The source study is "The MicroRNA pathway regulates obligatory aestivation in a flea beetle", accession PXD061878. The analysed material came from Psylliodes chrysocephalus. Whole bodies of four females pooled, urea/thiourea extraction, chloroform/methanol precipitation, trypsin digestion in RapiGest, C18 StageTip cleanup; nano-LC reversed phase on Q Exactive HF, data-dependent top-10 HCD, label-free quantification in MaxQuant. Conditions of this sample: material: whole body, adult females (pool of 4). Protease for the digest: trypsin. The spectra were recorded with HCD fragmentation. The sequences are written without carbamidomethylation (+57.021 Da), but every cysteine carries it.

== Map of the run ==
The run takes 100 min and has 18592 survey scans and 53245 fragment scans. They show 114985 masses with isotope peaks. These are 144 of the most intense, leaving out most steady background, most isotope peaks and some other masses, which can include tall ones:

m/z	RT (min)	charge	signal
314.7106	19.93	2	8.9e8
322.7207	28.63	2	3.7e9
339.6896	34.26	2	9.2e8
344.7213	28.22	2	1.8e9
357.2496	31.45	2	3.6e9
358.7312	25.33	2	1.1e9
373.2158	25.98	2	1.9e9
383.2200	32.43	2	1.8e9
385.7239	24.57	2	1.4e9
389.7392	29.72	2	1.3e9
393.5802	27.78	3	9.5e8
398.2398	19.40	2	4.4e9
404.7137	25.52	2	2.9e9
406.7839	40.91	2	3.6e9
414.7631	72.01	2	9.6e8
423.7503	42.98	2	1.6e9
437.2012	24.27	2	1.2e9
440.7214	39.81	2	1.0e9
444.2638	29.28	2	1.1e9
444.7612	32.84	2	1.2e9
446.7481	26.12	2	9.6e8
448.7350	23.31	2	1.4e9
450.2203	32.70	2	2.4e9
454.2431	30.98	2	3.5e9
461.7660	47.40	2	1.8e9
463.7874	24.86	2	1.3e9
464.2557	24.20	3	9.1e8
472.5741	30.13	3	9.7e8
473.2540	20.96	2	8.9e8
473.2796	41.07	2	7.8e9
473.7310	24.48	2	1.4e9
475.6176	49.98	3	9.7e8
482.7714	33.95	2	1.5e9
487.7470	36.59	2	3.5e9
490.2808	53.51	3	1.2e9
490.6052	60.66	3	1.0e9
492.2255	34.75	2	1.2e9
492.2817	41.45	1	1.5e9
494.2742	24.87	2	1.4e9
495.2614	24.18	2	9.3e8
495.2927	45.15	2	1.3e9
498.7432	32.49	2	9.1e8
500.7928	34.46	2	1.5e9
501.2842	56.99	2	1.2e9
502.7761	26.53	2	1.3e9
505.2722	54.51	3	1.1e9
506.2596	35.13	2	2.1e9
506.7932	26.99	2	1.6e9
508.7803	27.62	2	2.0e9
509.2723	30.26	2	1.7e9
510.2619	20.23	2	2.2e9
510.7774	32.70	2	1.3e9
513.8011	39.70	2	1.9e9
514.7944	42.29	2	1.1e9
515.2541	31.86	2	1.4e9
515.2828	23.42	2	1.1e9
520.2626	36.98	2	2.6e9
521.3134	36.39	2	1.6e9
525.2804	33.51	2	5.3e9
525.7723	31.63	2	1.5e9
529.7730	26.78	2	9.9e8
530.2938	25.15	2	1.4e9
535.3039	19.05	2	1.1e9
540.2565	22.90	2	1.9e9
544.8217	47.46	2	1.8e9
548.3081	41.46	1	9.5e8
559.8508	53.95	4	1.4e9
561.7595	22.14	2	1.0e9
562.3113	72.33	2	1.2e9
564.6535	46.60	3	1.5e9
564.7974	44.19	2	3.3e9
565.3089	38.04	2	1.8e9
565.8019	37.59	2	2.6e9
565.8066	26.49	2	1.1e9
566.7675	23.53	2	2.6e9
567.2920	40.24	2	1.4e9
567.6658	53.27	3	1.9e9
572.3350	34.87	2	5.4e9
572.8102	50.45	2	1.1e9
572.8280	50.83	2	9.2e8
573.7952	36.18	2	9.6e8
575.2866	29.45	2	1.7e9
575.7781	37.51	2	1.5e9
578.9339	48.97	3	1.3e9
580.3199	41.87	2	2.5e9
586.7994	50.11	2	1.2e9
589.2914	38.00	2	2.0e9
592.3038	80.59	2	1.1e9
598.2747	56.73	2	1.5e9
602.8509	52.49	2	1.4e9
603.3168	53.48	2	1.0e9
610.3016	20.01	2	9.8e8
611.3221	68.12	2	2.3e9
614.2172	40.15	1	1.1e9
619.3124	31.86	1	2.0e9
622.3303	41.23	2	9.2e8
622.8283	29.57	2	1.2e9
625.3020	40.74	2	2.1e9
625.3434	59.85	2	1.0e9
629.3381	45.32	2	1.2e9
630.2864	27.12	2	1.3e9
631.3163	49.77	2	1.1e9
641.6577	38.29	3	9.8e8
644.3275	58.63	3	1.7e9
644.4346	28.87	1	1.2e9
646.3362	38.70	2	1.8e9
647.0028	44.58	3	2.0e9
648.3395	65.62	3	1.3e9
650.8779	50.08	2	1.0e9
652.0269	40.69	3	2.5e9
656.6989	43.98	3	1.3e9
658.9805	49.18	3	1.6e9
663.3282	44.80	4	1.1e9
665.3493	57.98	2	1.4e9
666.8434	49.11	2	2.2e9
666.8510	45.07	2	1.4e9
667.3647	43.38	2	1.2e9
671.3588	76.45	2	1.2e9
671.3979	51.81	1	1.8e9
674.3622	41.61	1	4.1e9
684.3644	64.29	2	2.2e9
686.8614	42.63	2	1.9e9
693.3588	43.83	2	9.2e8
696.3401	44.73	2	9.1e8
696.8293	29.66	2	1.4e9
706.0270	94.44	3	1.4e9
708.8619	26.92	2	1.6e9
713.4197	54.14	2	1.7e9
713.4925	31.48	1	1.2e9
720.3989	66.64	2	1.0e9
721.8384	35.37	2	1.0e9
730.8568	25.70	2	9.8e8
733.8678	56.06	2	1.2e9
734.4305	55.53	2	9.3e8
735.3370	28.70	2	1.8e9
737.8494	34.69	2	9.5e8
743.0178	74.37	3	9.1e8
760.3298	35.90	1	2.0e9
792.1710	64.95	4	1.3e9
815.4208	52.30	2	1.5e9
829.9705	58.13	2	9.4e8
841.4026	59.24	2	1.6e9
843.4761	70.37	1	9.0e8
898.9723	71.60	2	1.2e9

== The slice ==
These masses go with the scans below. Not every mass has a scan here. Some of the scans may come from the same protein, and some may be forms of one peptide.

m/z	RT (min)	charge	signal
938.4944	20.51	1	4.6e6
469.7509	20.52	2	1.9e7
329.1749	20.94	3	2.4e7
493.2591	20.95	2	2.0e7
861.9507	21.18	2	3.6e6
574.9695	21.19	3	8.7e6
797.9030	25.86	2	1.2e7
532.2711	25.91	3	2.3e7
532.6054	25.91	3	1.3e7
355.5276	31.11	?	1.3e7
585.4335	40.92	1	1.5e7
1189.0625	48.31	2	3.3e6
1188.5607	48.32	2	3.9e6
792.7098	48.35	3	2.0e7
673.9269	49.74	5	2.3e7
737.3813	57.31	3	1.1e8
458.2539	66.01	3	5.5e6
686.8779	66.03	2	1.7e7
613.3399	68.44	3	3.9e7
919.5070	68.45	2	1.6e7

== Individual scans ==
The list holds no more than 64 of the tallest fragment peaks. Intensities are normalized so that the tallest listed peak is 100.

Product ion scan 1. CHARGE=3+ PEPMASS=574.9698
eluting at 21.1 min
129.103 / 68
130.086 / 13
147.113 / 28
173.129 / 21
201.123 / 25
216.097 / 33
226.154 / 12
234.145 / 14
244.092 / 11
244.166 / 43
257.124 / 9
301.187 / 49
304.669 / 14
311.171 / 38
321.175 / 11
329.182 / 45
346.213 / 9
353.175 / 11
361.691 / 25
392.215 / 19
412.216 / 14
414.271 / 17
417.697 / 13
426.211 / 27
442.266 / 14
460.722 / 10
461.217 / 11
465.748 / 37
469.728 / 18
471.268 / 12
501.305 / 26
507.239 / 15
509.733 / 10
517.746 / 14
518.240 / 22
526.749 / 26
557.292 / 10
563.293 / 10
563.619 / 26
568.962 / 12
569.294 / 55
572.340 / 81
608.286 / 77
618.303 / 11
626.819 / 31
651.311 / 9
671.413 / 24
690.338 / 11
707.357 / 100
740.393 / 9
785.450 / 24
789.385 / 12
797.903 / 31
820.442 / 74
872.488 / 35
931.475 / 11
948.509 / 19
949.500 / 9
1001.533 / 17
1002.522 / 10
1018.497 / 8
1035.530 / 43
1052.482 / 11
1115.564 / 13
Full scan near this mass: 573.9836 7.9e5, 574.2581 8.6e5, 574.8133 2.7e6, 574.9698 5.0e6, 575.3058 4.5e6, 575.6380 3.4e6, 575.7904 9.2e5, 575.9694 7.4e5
Interpretation: KGWVHNESNVASIGPK (0.99)
Protein: NADH-ubiquinone oxidoreductase 75 kDa subunit, mitochondrial (PSYICH_LOCUS8781, A0A9P0D0V9)
Peak labels:
129.103,y1-H2O
130.086,y1-NH3
147.113,y1
173.129,int. SI-CO
201.123,int. SI
216.097,int. NE-CO
226.154,y2-H2O
244.092,int. NE
244.166,y2
301.187,y3
304.669,b5^2
329.182,int. ASIG
353.175,b6-NH3^2
361.691,b6^2
414.271,y4
417.697,b7-NH3^2
426.211,b7^2
460.722,b8-H2O^2
461.217,b8-NH3^2
469.728,b8^2
471.268,b4
501.305,y5
517.746,b9-H2O^2
518.240,b9-NH3^2
526.749,b9^2
568.962,prec-H2O^3
569.294,prec-NH3^3
572.340,y6
618.303,y12-NH3^2
626.819,y12^2
671.413,y7
785.450,y8
789.385,y15-NH3^2
797.903,y15^2
872.488,y9
1001.533,y10
1052.482,b9
1115.564,y11

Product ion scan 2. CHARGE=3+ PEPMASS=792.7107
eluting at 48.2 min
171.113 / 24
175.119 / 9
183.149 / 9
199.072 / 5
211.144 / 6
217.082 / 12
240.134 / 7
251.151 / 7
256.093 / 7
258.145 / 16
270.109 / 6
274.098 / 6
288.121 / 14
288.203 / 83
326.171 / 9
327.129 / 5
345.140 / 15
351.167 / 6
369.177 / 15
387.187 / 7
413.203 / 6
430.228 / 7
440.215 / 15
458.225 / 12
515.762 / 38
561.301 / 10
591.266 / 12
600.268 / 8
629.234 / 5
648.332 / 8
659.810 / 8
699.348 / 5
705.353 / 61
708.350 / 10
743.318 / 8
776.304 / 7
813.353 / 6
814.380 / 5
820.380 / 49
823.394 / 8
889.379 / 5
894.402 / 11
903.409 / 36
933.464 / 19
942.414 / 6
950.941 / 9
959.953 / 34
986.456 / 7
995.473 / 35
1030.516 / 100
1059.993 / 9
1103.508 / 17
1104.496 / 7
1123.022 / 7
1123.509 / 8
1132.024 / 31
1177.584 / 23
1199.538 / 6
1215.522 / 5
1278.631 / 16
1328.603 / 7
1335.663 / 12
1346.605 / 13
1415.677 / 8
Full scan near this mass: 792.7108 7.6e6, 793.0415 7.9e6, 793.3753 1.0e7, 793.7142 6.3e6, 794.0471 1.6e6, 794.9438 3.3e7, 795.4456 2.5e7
Interpretation: LGSEALCTEHTFPLDGSGTDLR (0.99)
Protein: NADH-ubiquinone oxidoreductase 75 kDa subunit, mitochondrial (PSYICH_LOCUS8781, A0A9P0D0V9)
Peak labels:
171.113,b2
175.119,y1
183.149,int. PL-CO
199.072,int. SE-H2O
211.144,int. PL
217.082,int. SE
240.134,b3-H2O
258.145,b3
270.109,int. SEA-H2O
288.121,int. SEA
288.203,y2
326.171,int. PLD
345.140,int. GSEA
369.177,b4-H2O
387.187,b4
430.228,a5
440.215,b5-H2O
458.225,b5
515.762,y10^2
561.301,y5
591.266,b11-H2O^2
600.268,b11^2
648.332,y6
699.348,y13-H2O^2
705.353,y7
708.350,y13^2
814.380,b8-H2O
820.380,y8
823.394,y15^2
894.402,y16-H2O^2
903.409,y16^2
933.464,y9
950.941,y17-H2O^2
959.953,y17^2
995.473,y18^2
1030.516,y10
1059.993,y19^2
1103.508,y20^2
1123.022,y21-H2O^2
1123.509,y21-NH3^2
1132.024,y21^2
1177.584,y11
1199.538,b11
1278.631,y12
1328.603,b12-H2O
1346.605,b12

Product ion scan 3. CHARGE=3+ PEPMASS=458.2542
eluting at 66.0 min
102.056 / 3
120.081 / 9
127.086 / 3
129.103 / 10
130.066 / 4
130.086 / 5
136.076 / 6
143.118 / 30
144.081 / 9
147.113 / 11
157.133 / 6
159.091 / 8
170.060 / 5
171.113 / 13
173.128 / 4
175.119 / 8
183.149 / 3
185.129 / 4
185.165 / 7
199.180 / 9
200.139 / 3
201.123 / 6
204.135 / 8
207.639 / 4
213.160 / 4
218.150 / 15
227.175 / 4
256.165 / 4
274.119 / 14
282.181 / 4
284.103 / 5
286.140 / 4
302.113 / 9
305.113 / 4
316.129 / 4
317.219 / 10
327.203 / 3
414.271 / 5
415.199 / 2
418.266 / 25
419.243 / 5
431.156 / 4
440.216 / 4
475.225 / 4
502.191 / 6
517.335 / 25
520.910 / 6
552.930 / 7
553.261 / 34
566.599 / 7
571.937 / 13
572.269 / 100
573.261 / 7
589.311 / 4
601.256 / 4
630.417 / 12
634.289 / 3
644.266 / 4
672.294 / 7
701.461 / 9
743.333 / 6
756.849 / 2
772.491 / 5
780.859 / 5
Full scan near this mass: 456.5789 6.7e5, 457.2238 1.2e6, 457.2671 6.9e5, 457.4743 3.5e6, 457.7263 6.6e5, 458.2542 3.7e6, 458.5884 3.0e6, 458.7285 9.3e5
Interpretation: AVDWEAALVTVAK (0.99)
Protein: NADH-ubiquinone oxidoreductase 75 kDa subunit, mitochondrial (PSYICH_LOCUS8781, A0A9P0D0V9)
Peak labels:
102.056,imm(E)
129.103,y1-H2O
130.086,y1-NH3
143.118,a2
147.113,y1
159.091,imm(W)
171.113,b2
200.139,y2-H2O
201.123,y2-NH3
218.150,y2
256.165,int. AAL
286.140,b3
317.219,y3
418.266,y4
431.156,int. DWE
502.191,int. DWEA
517.335,y5
601.256,b5
630.417,y6
672.294,b6
701.461,y7
743.333,b7
772.491,y8

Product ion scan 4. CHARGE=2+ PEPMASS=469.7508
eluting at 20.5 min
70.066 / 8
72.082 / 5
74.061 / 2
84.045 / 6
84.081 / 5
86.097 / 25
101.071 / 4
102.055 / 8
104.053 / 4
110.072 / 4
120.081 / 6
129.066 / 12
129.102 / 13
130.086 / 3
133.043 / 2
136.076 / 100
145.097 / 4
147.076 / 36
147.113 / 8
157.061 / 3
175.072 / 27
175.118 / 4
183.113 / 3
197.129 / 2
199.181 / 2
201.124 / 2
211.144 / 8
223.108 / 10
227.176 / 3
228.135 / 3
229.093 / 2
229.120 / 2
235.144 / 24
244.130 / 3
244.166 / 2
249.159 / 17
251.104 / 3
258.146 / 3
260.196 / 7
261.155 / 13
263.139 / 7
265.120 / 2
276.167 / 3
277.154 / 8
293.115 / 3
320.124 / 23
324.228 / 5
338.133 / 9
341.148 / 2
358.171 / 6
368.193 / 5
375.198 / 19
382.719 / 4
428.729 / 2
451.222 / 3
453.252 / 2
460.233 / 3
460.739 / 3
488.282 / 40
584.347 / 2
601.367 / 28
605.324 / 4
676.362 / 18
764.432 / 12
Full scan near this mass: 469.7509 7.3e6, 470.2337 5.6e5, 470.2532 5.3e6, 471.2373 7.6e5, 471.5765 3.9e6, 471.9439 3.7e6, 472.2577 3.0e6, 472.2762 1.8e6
Interpretation: SSYLLNNK (0.99)
Protein: NADH-ubiquinone oxidoreductase 75 kDa subunit, mitochondrial (PSYICH_LOCUS8781, A0A9P0D0V9)
Peak labels:
84.081,imm(K-NH3)
86.097,imm(L/I)
129.102,y1-H2O
130.086,y1-NH3
136.076,imm(Y)
147.076,a2
147.113,y1
157.061,b2-H2O
175.072,b2
199.181,int. LL-CO
223.108,int. SY-CO
227.176,int. LL
228.135,int. LN
229.093,int. NN
244.130,y2-NH3
249.159,int. YL-CO
251.104,int. SY
261.155,y2
277.154,int. YL
320.124,b3-H2O
338.133,b3
358.171,y3-NH3
375.198,y3
382.719,y6^2
451.222,b4
488.282,y4
601.367,y5
764.432,y6

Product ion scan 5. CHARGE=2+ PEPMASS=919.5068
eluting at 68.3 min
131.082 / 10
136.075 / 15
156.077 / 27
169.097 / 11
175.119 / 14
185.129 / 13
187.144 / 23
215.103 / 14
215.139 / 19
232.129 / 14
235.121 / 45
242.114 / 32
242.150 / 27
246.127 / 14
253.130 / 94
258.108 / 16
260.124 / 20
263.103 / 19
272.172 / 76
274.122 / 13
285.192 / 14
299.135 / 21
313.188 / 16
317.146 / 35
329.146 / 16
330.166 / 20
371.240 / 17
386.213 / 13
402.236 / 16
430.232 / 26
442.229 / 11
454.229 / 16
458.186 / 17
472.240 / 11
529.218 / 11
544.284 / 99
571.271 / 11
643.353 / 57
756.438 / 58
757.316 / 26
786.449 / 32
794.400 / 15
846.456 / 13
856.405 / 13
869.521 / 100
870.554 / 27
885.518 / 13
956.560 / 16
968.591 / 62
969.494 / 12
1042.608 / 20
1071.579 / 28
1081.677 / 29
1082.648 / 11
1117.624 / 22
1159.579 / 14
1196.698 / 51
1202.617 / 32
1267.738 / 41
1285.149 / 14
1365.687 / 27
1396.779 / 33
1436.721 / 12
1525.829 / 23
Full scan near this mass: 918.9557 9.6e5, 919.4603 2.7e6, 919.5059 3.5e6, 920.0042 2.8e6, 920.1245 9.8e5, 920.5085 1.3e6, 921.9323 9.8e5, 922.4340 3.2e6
Interpretation: IAGAEEADLVLLVGTNPR (0.99)
Protein: NADH-ubiquinone oxidoreductase 75 kDa subunit, mitochondrial (PSYICH_LOCUS8781, A0A9P0D0V9)
Peak labels:
175.119,y1
185.129,b2
242.150,b3
258.108,int. GAE
272.172,y2
285.192,a4
313.188,b4
329.146,int. AGAE
386.213,y3
442.229,b5
544.284,y5
571.271,b6
643.353,y6
756.438,y7
869.521,y8
968.591,y9
969.494,b10
1081.677,y10
1196.698,y11
1267.738,y12
1396.779,y13
1525.829,y14

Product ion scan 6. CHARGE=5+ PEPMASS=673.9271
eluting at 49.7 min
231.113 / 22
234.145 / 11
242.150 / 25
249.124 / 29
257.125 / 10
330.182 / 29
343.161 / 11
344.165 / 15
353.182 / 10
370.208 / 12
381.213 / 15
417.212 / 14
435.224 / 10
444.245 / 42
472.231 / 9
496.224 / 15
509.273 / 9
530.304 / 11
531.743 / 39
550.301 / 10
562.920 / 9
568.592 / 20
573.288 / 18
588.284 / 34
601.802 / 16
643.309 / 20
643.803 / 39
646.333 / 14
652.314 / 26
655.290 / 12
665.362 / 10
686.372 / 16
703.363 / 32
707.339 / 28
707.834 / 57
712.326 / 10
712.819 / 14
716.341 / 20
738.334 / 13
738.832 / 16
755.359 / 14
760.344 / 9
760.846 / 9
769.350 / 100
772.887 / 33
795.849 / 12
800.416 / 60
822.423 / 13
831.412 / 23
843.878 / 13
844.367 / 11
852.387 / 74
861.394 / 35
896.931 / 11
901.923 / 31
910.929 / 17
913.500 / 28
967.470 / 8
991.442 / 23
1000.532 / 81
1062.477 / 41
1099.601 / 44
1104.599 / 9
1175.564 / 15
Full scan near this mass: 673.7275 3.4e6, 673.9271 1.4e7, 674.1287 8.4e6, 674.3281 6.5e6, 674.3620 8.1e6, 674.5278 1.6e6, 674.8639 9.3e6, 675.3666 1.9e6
Interpretation: IDLTYEHEHLGDNPSVLQQIACGQHQFSK selected as M+1 (0.99)
Protein: NADH-ubiquinone oxidoreductase 75 kDa subunit, mitochondrial (PSYICH_LOCUS8781, A0A9P0D0V9)
Peak labels:
234.145,y2
242.150,int. LQ
257.125,int. QQ
370.208,int. LQQ
381.213,y3
496.224,y8^2
509.273,y4
531.743,y9^2
588.284,y10^2
643.309,y11-H2O^2
643.803,y11-NH3^2
646.333,y5
652.314,y11^2
707.339,y12-H2O^2
707.834,y12-NH3^2
712.326,b12^2
716.341,y12^2
760.344,b13-H2O^2
760.846,b13-H2O^2+i
769.350,b13^2
772.887,y13^2
822.423,y14^2
831.412,y7
852.387,b15-H2O^2
861.394,b15^2
901.923,b16-H2O^2
910.929,b16^2
967.470,b17^2
991.442,y8
1062.477,y9
1175.564,y10

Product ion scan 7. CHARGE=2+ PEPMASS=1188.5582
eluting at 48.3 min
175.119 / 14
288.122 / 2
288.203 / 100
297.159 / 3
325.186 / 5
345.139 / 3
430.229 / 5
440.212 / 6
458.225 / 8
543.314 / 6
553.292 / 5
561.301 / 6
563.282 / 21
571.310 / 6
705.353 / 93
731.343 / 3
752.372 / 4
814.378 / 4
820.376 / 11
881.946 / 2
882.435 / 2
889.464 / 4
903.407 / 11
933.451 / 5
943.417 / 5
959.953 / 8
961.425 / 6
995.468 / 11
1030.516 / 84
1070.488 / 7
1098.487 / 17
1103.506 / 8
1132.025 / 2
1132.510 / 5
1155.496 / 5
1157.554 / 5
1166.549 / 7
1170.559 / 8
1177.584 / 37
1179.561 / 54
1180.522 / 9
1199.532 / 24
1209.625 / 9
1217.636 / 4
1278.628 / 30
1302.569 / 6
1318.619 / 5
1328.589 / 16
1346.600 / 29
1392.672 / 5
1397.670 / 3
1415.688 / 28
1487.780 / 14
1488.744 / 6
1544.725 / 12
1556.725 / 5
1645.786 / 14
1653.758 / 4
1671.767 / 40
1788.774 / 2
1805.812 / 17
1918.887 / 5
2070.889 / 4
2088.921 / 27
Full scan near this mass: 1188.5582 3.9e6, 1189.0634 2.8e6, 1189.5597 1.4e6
The same neutral mass as scan 2, in a different charge state and at about the same time. The peaks in common include scan 2's y10, y11, y12, y16^2, y17^2, y18^2, y20^2 and y21^2.
Interpretation: LGSEALCTEHTFPLDGSGTDLR (0.99)
Protein: NADH-ubiquinone oxidoreductase 75 kDa subunit, mitochondrial (PSYICH_LOCUS8781, A0A9P0D0V9)
Peak labels:
175.119,y1
288.203,y2
345.139,int. GSEA
430.229,a5
440.212,b5-H2O
458.225,b5
543.314,a6
553.292,b6-H2O
561.301,y5
571.310,b6
705.353,y7
731.343,b7
814.378,b8-H2O
820.376,y8
903.407,y16^2
933.451,y9
943.417,b9-H2O
959.953,y17^2
961.425,b9
995.468,y18^2
1030.516,y10
1070.488,a10
1098.487,b10
1103.506,y20^2
1132.025,y21^2
1177.584,y11
1179.561,prec-H2O^2
1199.532,b11
1278.628,y12
1328.589,b12-H2O
1346.600,b12
1397.670,y13-H2O
1415.688,y13
1544.725,y14
1556.725,b14
1645.786,y15
1653.758,b15-H2O
1671.767,b15
1788.774,y16-NH3
1805.812,y16
1918.887,y17
2070.889,b20-H2O
2088.921,b20

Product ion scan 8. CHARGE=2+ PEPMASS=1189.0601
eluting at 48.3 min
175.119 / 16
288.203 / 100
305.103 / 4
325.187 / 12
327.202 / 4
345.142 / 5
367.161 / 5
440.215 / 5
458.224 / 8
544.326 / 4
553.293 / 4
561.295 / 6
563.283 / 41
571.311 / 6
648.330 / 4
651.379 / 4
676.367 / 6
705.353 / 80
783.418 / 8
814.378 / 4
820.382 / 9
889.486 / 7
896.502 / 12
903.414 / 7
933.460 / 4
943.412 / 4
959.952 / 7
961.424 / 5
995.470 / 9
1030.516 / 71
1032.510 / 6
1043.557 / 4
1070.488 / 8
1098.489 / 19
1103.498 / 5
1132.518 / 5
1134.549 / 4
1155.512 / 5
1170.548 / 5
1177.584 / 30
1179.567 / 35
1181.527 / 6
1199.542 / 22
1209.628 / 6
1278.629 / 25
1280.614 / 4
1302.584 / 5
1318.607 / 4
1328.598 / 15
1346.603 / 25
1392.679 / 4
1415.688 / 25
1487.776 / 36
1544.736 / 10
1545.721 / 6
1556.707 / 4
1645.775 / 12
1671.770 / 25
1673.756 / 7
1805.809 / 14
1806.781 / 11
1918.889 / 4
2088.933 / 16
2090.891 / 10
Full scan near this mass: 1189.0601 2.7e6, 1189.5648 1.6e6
Interpretation: LGSEALCTEHTFPLDGSGTDLR selected as M+1 (0.99)
Protein: NADH-ubiquinone oxidoreductase 75 kDa subunit, mitochondrial (PSYICH_LOCUS8781, A0A9P0D0V9)
Peak labels:
175.119,y1
288.203,y2
345.142,int. GSEA
440.215,b5-H2O
458.224,b5
553.293,b6-H2O
561.295,y5
571.311,b6
648.330,y6
705.353,y7
814.378,b8-H2O
820.382,y8
903.414,y16^2
933.460,y9
943.412,b9-H2O
959.952,y17^2
961.424,b9
995.470,y18^2
1030.516,y10
1070.488,a10
1098.489,b10
1103.498,y20^2
1177.584,y11
1179.567,prec-H2O^2
1181.527,b11-H2O
1199.542,b11
1278.629,y12
1318.607,a12
1328.598,b12-H2O
1346.603,b12
1415.688,y13
1544.736,y14
1645.775,y15
1671.770,b15
1805.809,y16
1918.889,y17
2088.933,b20

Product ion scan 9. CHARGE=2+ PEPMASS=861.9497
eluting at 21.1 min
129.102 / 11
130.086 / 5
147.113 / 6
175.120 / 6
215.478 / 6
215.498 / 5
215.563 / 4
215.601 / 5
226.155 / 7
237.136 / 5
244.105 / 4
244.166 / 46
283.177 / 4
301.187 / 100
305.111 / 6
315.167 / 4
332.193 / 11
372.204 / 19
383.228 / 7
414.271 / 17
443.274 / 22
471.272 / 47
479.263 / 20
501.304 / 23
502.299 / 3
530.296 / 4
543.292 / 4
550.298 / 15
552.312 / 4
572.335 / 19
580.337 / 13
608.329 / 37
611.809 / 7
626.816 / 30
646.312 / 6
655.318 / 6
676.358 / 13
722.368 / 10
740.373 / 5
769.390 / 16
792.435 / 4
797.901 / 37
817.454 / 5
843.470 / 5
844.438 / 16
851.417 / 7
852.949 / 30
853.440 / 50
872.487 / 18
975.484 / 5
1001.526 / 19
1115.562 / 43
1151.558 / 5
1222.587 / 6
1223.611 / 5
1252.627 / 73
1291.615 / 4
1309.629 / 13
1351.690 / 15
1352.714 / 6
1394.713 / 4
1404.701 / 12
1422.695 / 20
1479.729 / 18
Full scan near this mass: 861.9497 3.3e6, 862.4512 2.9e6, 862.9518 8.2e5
The same neutral mass as scan 1, in a different charge state and at about the same time. Shared peaks include scan 1's y4, y5, y6, y9, y10, y11, y12^2 and y15^2.
Interpretation: KGWVHNESNVASIGPK (0.99)
Protein: NADH-ubiquinone oxidoreductase 75 kDa subunit, mitochondrial (PSYICH_LOCUS8781, A0A9P0D0V9)
Peak labels:
129.102,y1-H2O
130.086,y1-NH3
147.113,y1
226.155,y2-H2O
237.136,int. VH
244.166,y2
283.177,y3-H2O
301.187,y3
372.204,b3
414.271,y4
443.274,a4
471.272,b4
501.304,y5
572.335,y6
580.337,a5
608.329,b5
611.809,b11^2
626.816,y12^2
646.312,b12-H2O^2
655.318,b12^2
676.358,y13^2
722.368,b6
740.373,b14^2
769.390,y14^2
797.901,y15^2
851.417,b7
852.949,prec-H2O^2
853.440,prec-NH3^2
872.487,y9
1001.526,y10
1115.562,y11
1151.558,b10
1222.587,b11
1252.627,y12
1291.615,b12-H2O
1309.629,b12
1351.690,y13
1404.701,b13-H2O
1479.729,b14

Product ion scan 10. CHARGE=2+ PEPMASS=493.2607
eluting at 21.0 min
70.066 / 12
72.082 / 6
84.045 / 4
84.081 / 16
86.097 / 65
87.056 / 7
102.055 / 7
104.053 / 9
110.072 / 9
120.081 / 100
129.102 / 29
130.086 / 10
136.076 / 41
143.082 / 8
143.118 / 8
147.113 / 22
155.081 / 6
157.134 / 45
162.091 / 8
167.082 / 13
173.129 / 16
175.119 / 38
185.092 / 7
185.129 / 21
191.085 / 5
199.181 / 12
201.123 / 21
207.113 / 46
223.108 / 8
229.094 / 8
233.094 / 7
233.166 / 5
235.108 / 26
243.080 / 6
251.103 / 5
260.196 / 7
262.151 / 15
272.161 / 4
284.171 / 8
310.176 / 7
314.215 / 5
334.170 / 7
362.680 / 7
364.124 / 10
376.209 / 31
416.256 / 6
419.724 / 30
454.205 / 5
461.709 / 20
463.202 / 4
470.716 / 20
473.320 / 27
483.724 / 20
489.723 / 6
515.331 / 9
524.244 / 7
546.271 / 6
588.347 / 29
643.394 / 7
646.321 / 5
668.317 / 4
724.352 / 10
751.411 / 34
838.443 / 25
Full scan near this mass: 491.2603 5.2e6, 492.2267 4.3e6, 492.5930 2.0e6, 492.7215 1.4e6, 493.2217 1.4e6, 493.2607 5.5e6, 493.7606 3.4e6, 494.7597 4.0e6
Interpretation: FSYDGLKR (0.98)
Protein: NADH-ubiquinone oxidoreductase 75 kDa subunit, mitochondrial (PSYICH_LOCUS8781, A0A9P0D0V9)
Peak labels:
84.081,imm(K-NH3)
86.097,imm(L/I)
120.081,imm(F)
136.076,imm(Y)
175.119,y1
207.113,a2
223.108,int. SY-CO
233.094,int. SY-H2O
235.108,b2
251.103,int. SY
376.209,y6^2
419.724,y7^2
473.320,y4
588.347,y5
751.411,y6
838.443,y7

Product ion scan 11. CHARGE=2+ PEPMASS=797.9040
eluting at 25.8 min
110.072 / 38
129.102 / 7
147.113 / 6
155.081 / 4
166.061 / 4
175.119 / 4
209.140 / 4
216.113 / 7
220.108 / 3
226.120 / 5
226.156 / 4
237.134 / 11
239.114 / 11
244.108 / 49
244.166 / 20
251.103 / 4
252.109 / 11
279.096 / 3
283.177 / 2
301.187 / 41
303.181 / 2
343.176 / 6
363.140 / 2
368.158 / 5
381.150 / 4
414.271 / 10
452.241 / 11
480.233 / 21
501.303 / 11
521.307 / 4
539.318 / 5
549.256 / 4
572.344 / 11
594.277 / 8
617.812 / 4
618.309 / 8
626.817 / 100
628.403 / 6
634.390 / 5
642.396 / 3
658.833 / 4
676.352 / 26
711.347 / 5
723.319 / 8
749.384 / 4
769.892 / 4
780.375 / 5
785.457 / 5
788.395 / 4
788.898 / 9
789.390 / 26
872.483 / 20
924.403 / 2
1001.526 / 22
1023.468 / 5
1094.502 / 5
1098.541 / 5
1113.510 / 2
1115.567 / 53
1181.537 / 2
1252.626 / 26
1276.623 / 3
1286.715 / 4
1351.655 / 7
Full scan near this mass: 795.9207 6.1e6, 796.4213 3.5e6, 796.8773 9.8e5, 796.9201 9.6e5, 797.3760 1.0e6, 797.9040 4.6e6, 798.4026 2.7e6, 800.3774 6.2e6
Compared with scan 9, this peptide measures about 128.09 Da lighter. Shared peaks include that scan's y5, y6, y9, y10, y11, y12, y12^2 and y13^2. Shifted by that mass: scan 9's b3 to 244.108 (b2 here), b4 to 343.176 (b3 here), b5 to 480.233 (b4 here), b6 to 594.277 (b5 here), b7 to 723.319 (b6 here).
Interpretation: GWVHNESNVASIGPK (0.99)
Protein: NADH-ubiquinone oxidoreductase 75 kDa subunit, mitochondrial (PSYICH_LOCUS8781, A0A9P0D0V9)
Peak labels:
110.072,imm(H)
129.102,y1-H2O
147.113,y1
155.081,int. GP
209.140,int. VH-CO
216.113,a2
226.156,y2-H2O
237.134,int. VH
244.108,b2
244.166,y2
252.109,int. HN
283.177,y3-H2O
301.187,y3
343.176,b3
363.140,int. HNE-H2O
381.150,int. HNE
414.271,y4
452.241,a4
480.233,b4
501.303,y5
572.344,y6
594.277,b5
617.812,y12-H2O^2
618.309,y12-NH3^2
626.817,y12^2
676.352,y13^2
723.319,b6
785.457,y8
788.898,prec-H2O^2
789.390,prec-NH3^2
872.483,y9
924.403,b8
1001.526,y10
1023.468,b9
1094.502,b10
1098.541,y11-NH3
1115.567,y11
1181.537,b11
1252.626,y12

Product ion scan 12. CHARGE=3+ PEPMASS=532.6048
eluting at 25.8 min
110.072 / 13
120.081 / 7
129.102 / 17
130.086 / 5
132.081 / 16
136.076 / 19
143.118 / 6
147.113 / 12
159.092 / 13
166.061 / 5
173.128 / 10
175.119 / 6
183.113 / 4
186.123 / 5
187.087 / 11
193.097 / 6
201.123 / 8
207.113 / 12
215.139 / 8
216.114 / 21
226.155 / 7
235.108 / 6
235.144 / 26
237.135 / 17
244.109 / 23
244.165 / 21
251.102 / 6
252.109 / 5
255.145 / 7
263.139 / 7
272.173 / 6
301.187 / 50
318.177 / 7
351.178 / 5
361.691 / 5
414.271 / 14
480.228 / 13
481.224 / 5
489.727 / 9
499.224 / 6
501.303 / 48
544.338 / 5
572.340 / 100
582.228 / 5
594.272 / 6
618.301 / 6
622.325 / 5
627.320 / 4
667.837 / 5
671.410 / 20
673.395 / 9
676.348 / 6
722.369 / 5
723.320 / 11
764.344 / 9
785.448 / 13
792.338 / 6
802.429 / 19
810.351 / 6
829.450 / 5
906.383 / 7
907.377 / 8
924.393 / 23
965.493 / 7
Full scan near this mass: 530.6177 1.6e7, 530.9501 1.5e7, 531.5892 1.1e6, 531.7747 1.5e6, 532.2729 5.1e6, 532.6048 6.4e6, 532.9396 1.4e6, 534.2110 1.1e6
Interpretation: GWVHNESNVASIGPK selected as M+1 (0.99)
Protein: NADH-ubiquinone oxidoreductase 75 kDa subunit, mitochondrial (PSYICH_LOCUS8781, A0A9P0D0V9)
Peak labels:
110.072,imm(H)
129.102,y1-H2O
130.086,y1-NH3
147.113,y1
159.092,imm(W)
173.128,int. SI-CO
183.113,int. SI-H2O
201.123,int. SI
216.114,a2
226.155,y2-H2O
237.135,int. VH
244.109,b2
244.165,y2
252.109,int. HN
301.187,y3
351.178,int. VHN
414.271,y4
480.228,b4
501.303,y5
572.340,y6
594.272,b5
618.301,y12-NH3^2
667.837,y13-NH3^2
671.410,y7
676.348,y13^2
723.320,b6
785.448,y8
792.338,b7-H2O
810.351,b7
906.383,b8-H2O
907.377,b8-NH3
924.393,b8

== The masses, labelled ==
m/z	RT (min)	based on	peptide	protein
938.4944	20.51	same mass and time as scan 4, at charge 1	SSYLLNNK	NADH-ubiquinone oxidoreductase 75 kDa subunit, mitochondrial (A0A9P0D0V9)
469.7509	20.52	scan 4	SSYLLNNK	NADH-ubiquinone oxidoreductase 75 kDa subunit, mitochondrial (A0A9P0D0V9)
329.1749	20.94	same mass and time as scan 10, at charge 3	FSYDGLKR	NADH-ubiquinone oxidoreductase 75 kDa subunit, mitochondrial (A0A9P0D0V9)
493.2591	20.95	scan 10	FSYDGLKR	NADH-ubiquinone oxidoreductase 75 kDa subunit, mitochondrial (A0A9P0D0V9)
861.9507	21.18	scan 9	KGWVHNESNVASIGPK	NADH-ubiquinone oxidoreductase 75 kDa subunit, mitochondrial (A0A9P0D0V9)
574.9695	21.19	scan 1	KGWVHNESNVASIGPK	NADH-ubiquinone oxidoreductase 75 kDa subunit, mitochondrial (A0A9P0D0V9)
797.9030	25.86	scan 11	GWVHNESNVASIGPK	NADH-ubiquinone oxidoreductase 75 kDa subunit, mitochondrial (A0A9P0D0V9)
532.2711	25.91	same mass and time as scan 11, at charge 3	GWVHNESNVASIGPK	NADH-ubiquinone oxidoreductase 75 kDa subunit, mitochondrial (A0A9P0D0V9)
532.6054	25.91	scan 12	GWVHNESNVASIGPK selected as M+1	NADH-ubiquinone oxidoreductase 75 kDa subunit, mitochondrial (A0A9P0D0V9)
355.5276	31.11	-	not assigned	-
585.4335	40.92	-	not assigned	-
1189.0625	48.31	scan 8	LGSEALCTEHTFPLDGSGTDLR selected as M+1	NADH-ubiquinone oxidoreductase 75 kDa subunit, mitochondrial (A0A9P0D0V9)
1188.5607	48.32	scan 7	LGSEALCTEHTFPLDGSGTDLR	NADH-ubiquinone oxidoreductase 75 kDa subunit, mitochondrial (A0A9P0D0V9)
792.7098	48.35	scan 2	LGSEALCTEHTFPLDGSGTDLR	NADH-ubiquinone oxidoreductase 75 kDa subunit, mitochondrial (A0A9P0D0V9)
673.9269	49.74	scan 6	IDLTYEHEHLGDNPSVLQQIACGQHQFSK selected as M+1	NADH-ubiquinone oxidoreductase 75 kDa subunit, mitochondrial (A0A9P0D0V9)
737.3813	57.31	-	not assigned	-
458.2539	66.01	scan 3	AVDWEAALVTVAK	NADH-ubiquinone oxidoreductase 75 kDa subunit, mitochondrial (A0A9P0D0V9)
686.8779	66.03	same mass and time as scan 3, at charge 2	AVDWEAALVTVAK	NADH-ubiquinone oxidoreductase 75 kDa subunit, mitochondrial (A0A9P0D0V9)
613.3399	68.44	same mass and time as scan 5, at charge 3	IAGAEEADLVLLVGTNPR	NADH-ubiquinone oxidoreductase 75 kDa subunit, mitochondrial (A0A9P0D0V9)
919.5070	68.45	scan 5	IAGAEEADLVLLVGTNPR	NADH-ubiquinone oxidoreductase 75 kDa subunit, mitochondrial (A0A9P0D0V9)

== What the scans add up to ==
- Scans 1, 2, 3, 4, 5, 6, 7, 8, 9, 10, 11 and 12: 8 peptides of NADH-ubiquinone oxidoreductase 75 kDa subunit, mitochondrial (PSYICH_LOCUS8781, A0A9P0D0V9). These scans cover residues 301-308, 325-337, 369-416 and 428-472 of its 729 residues.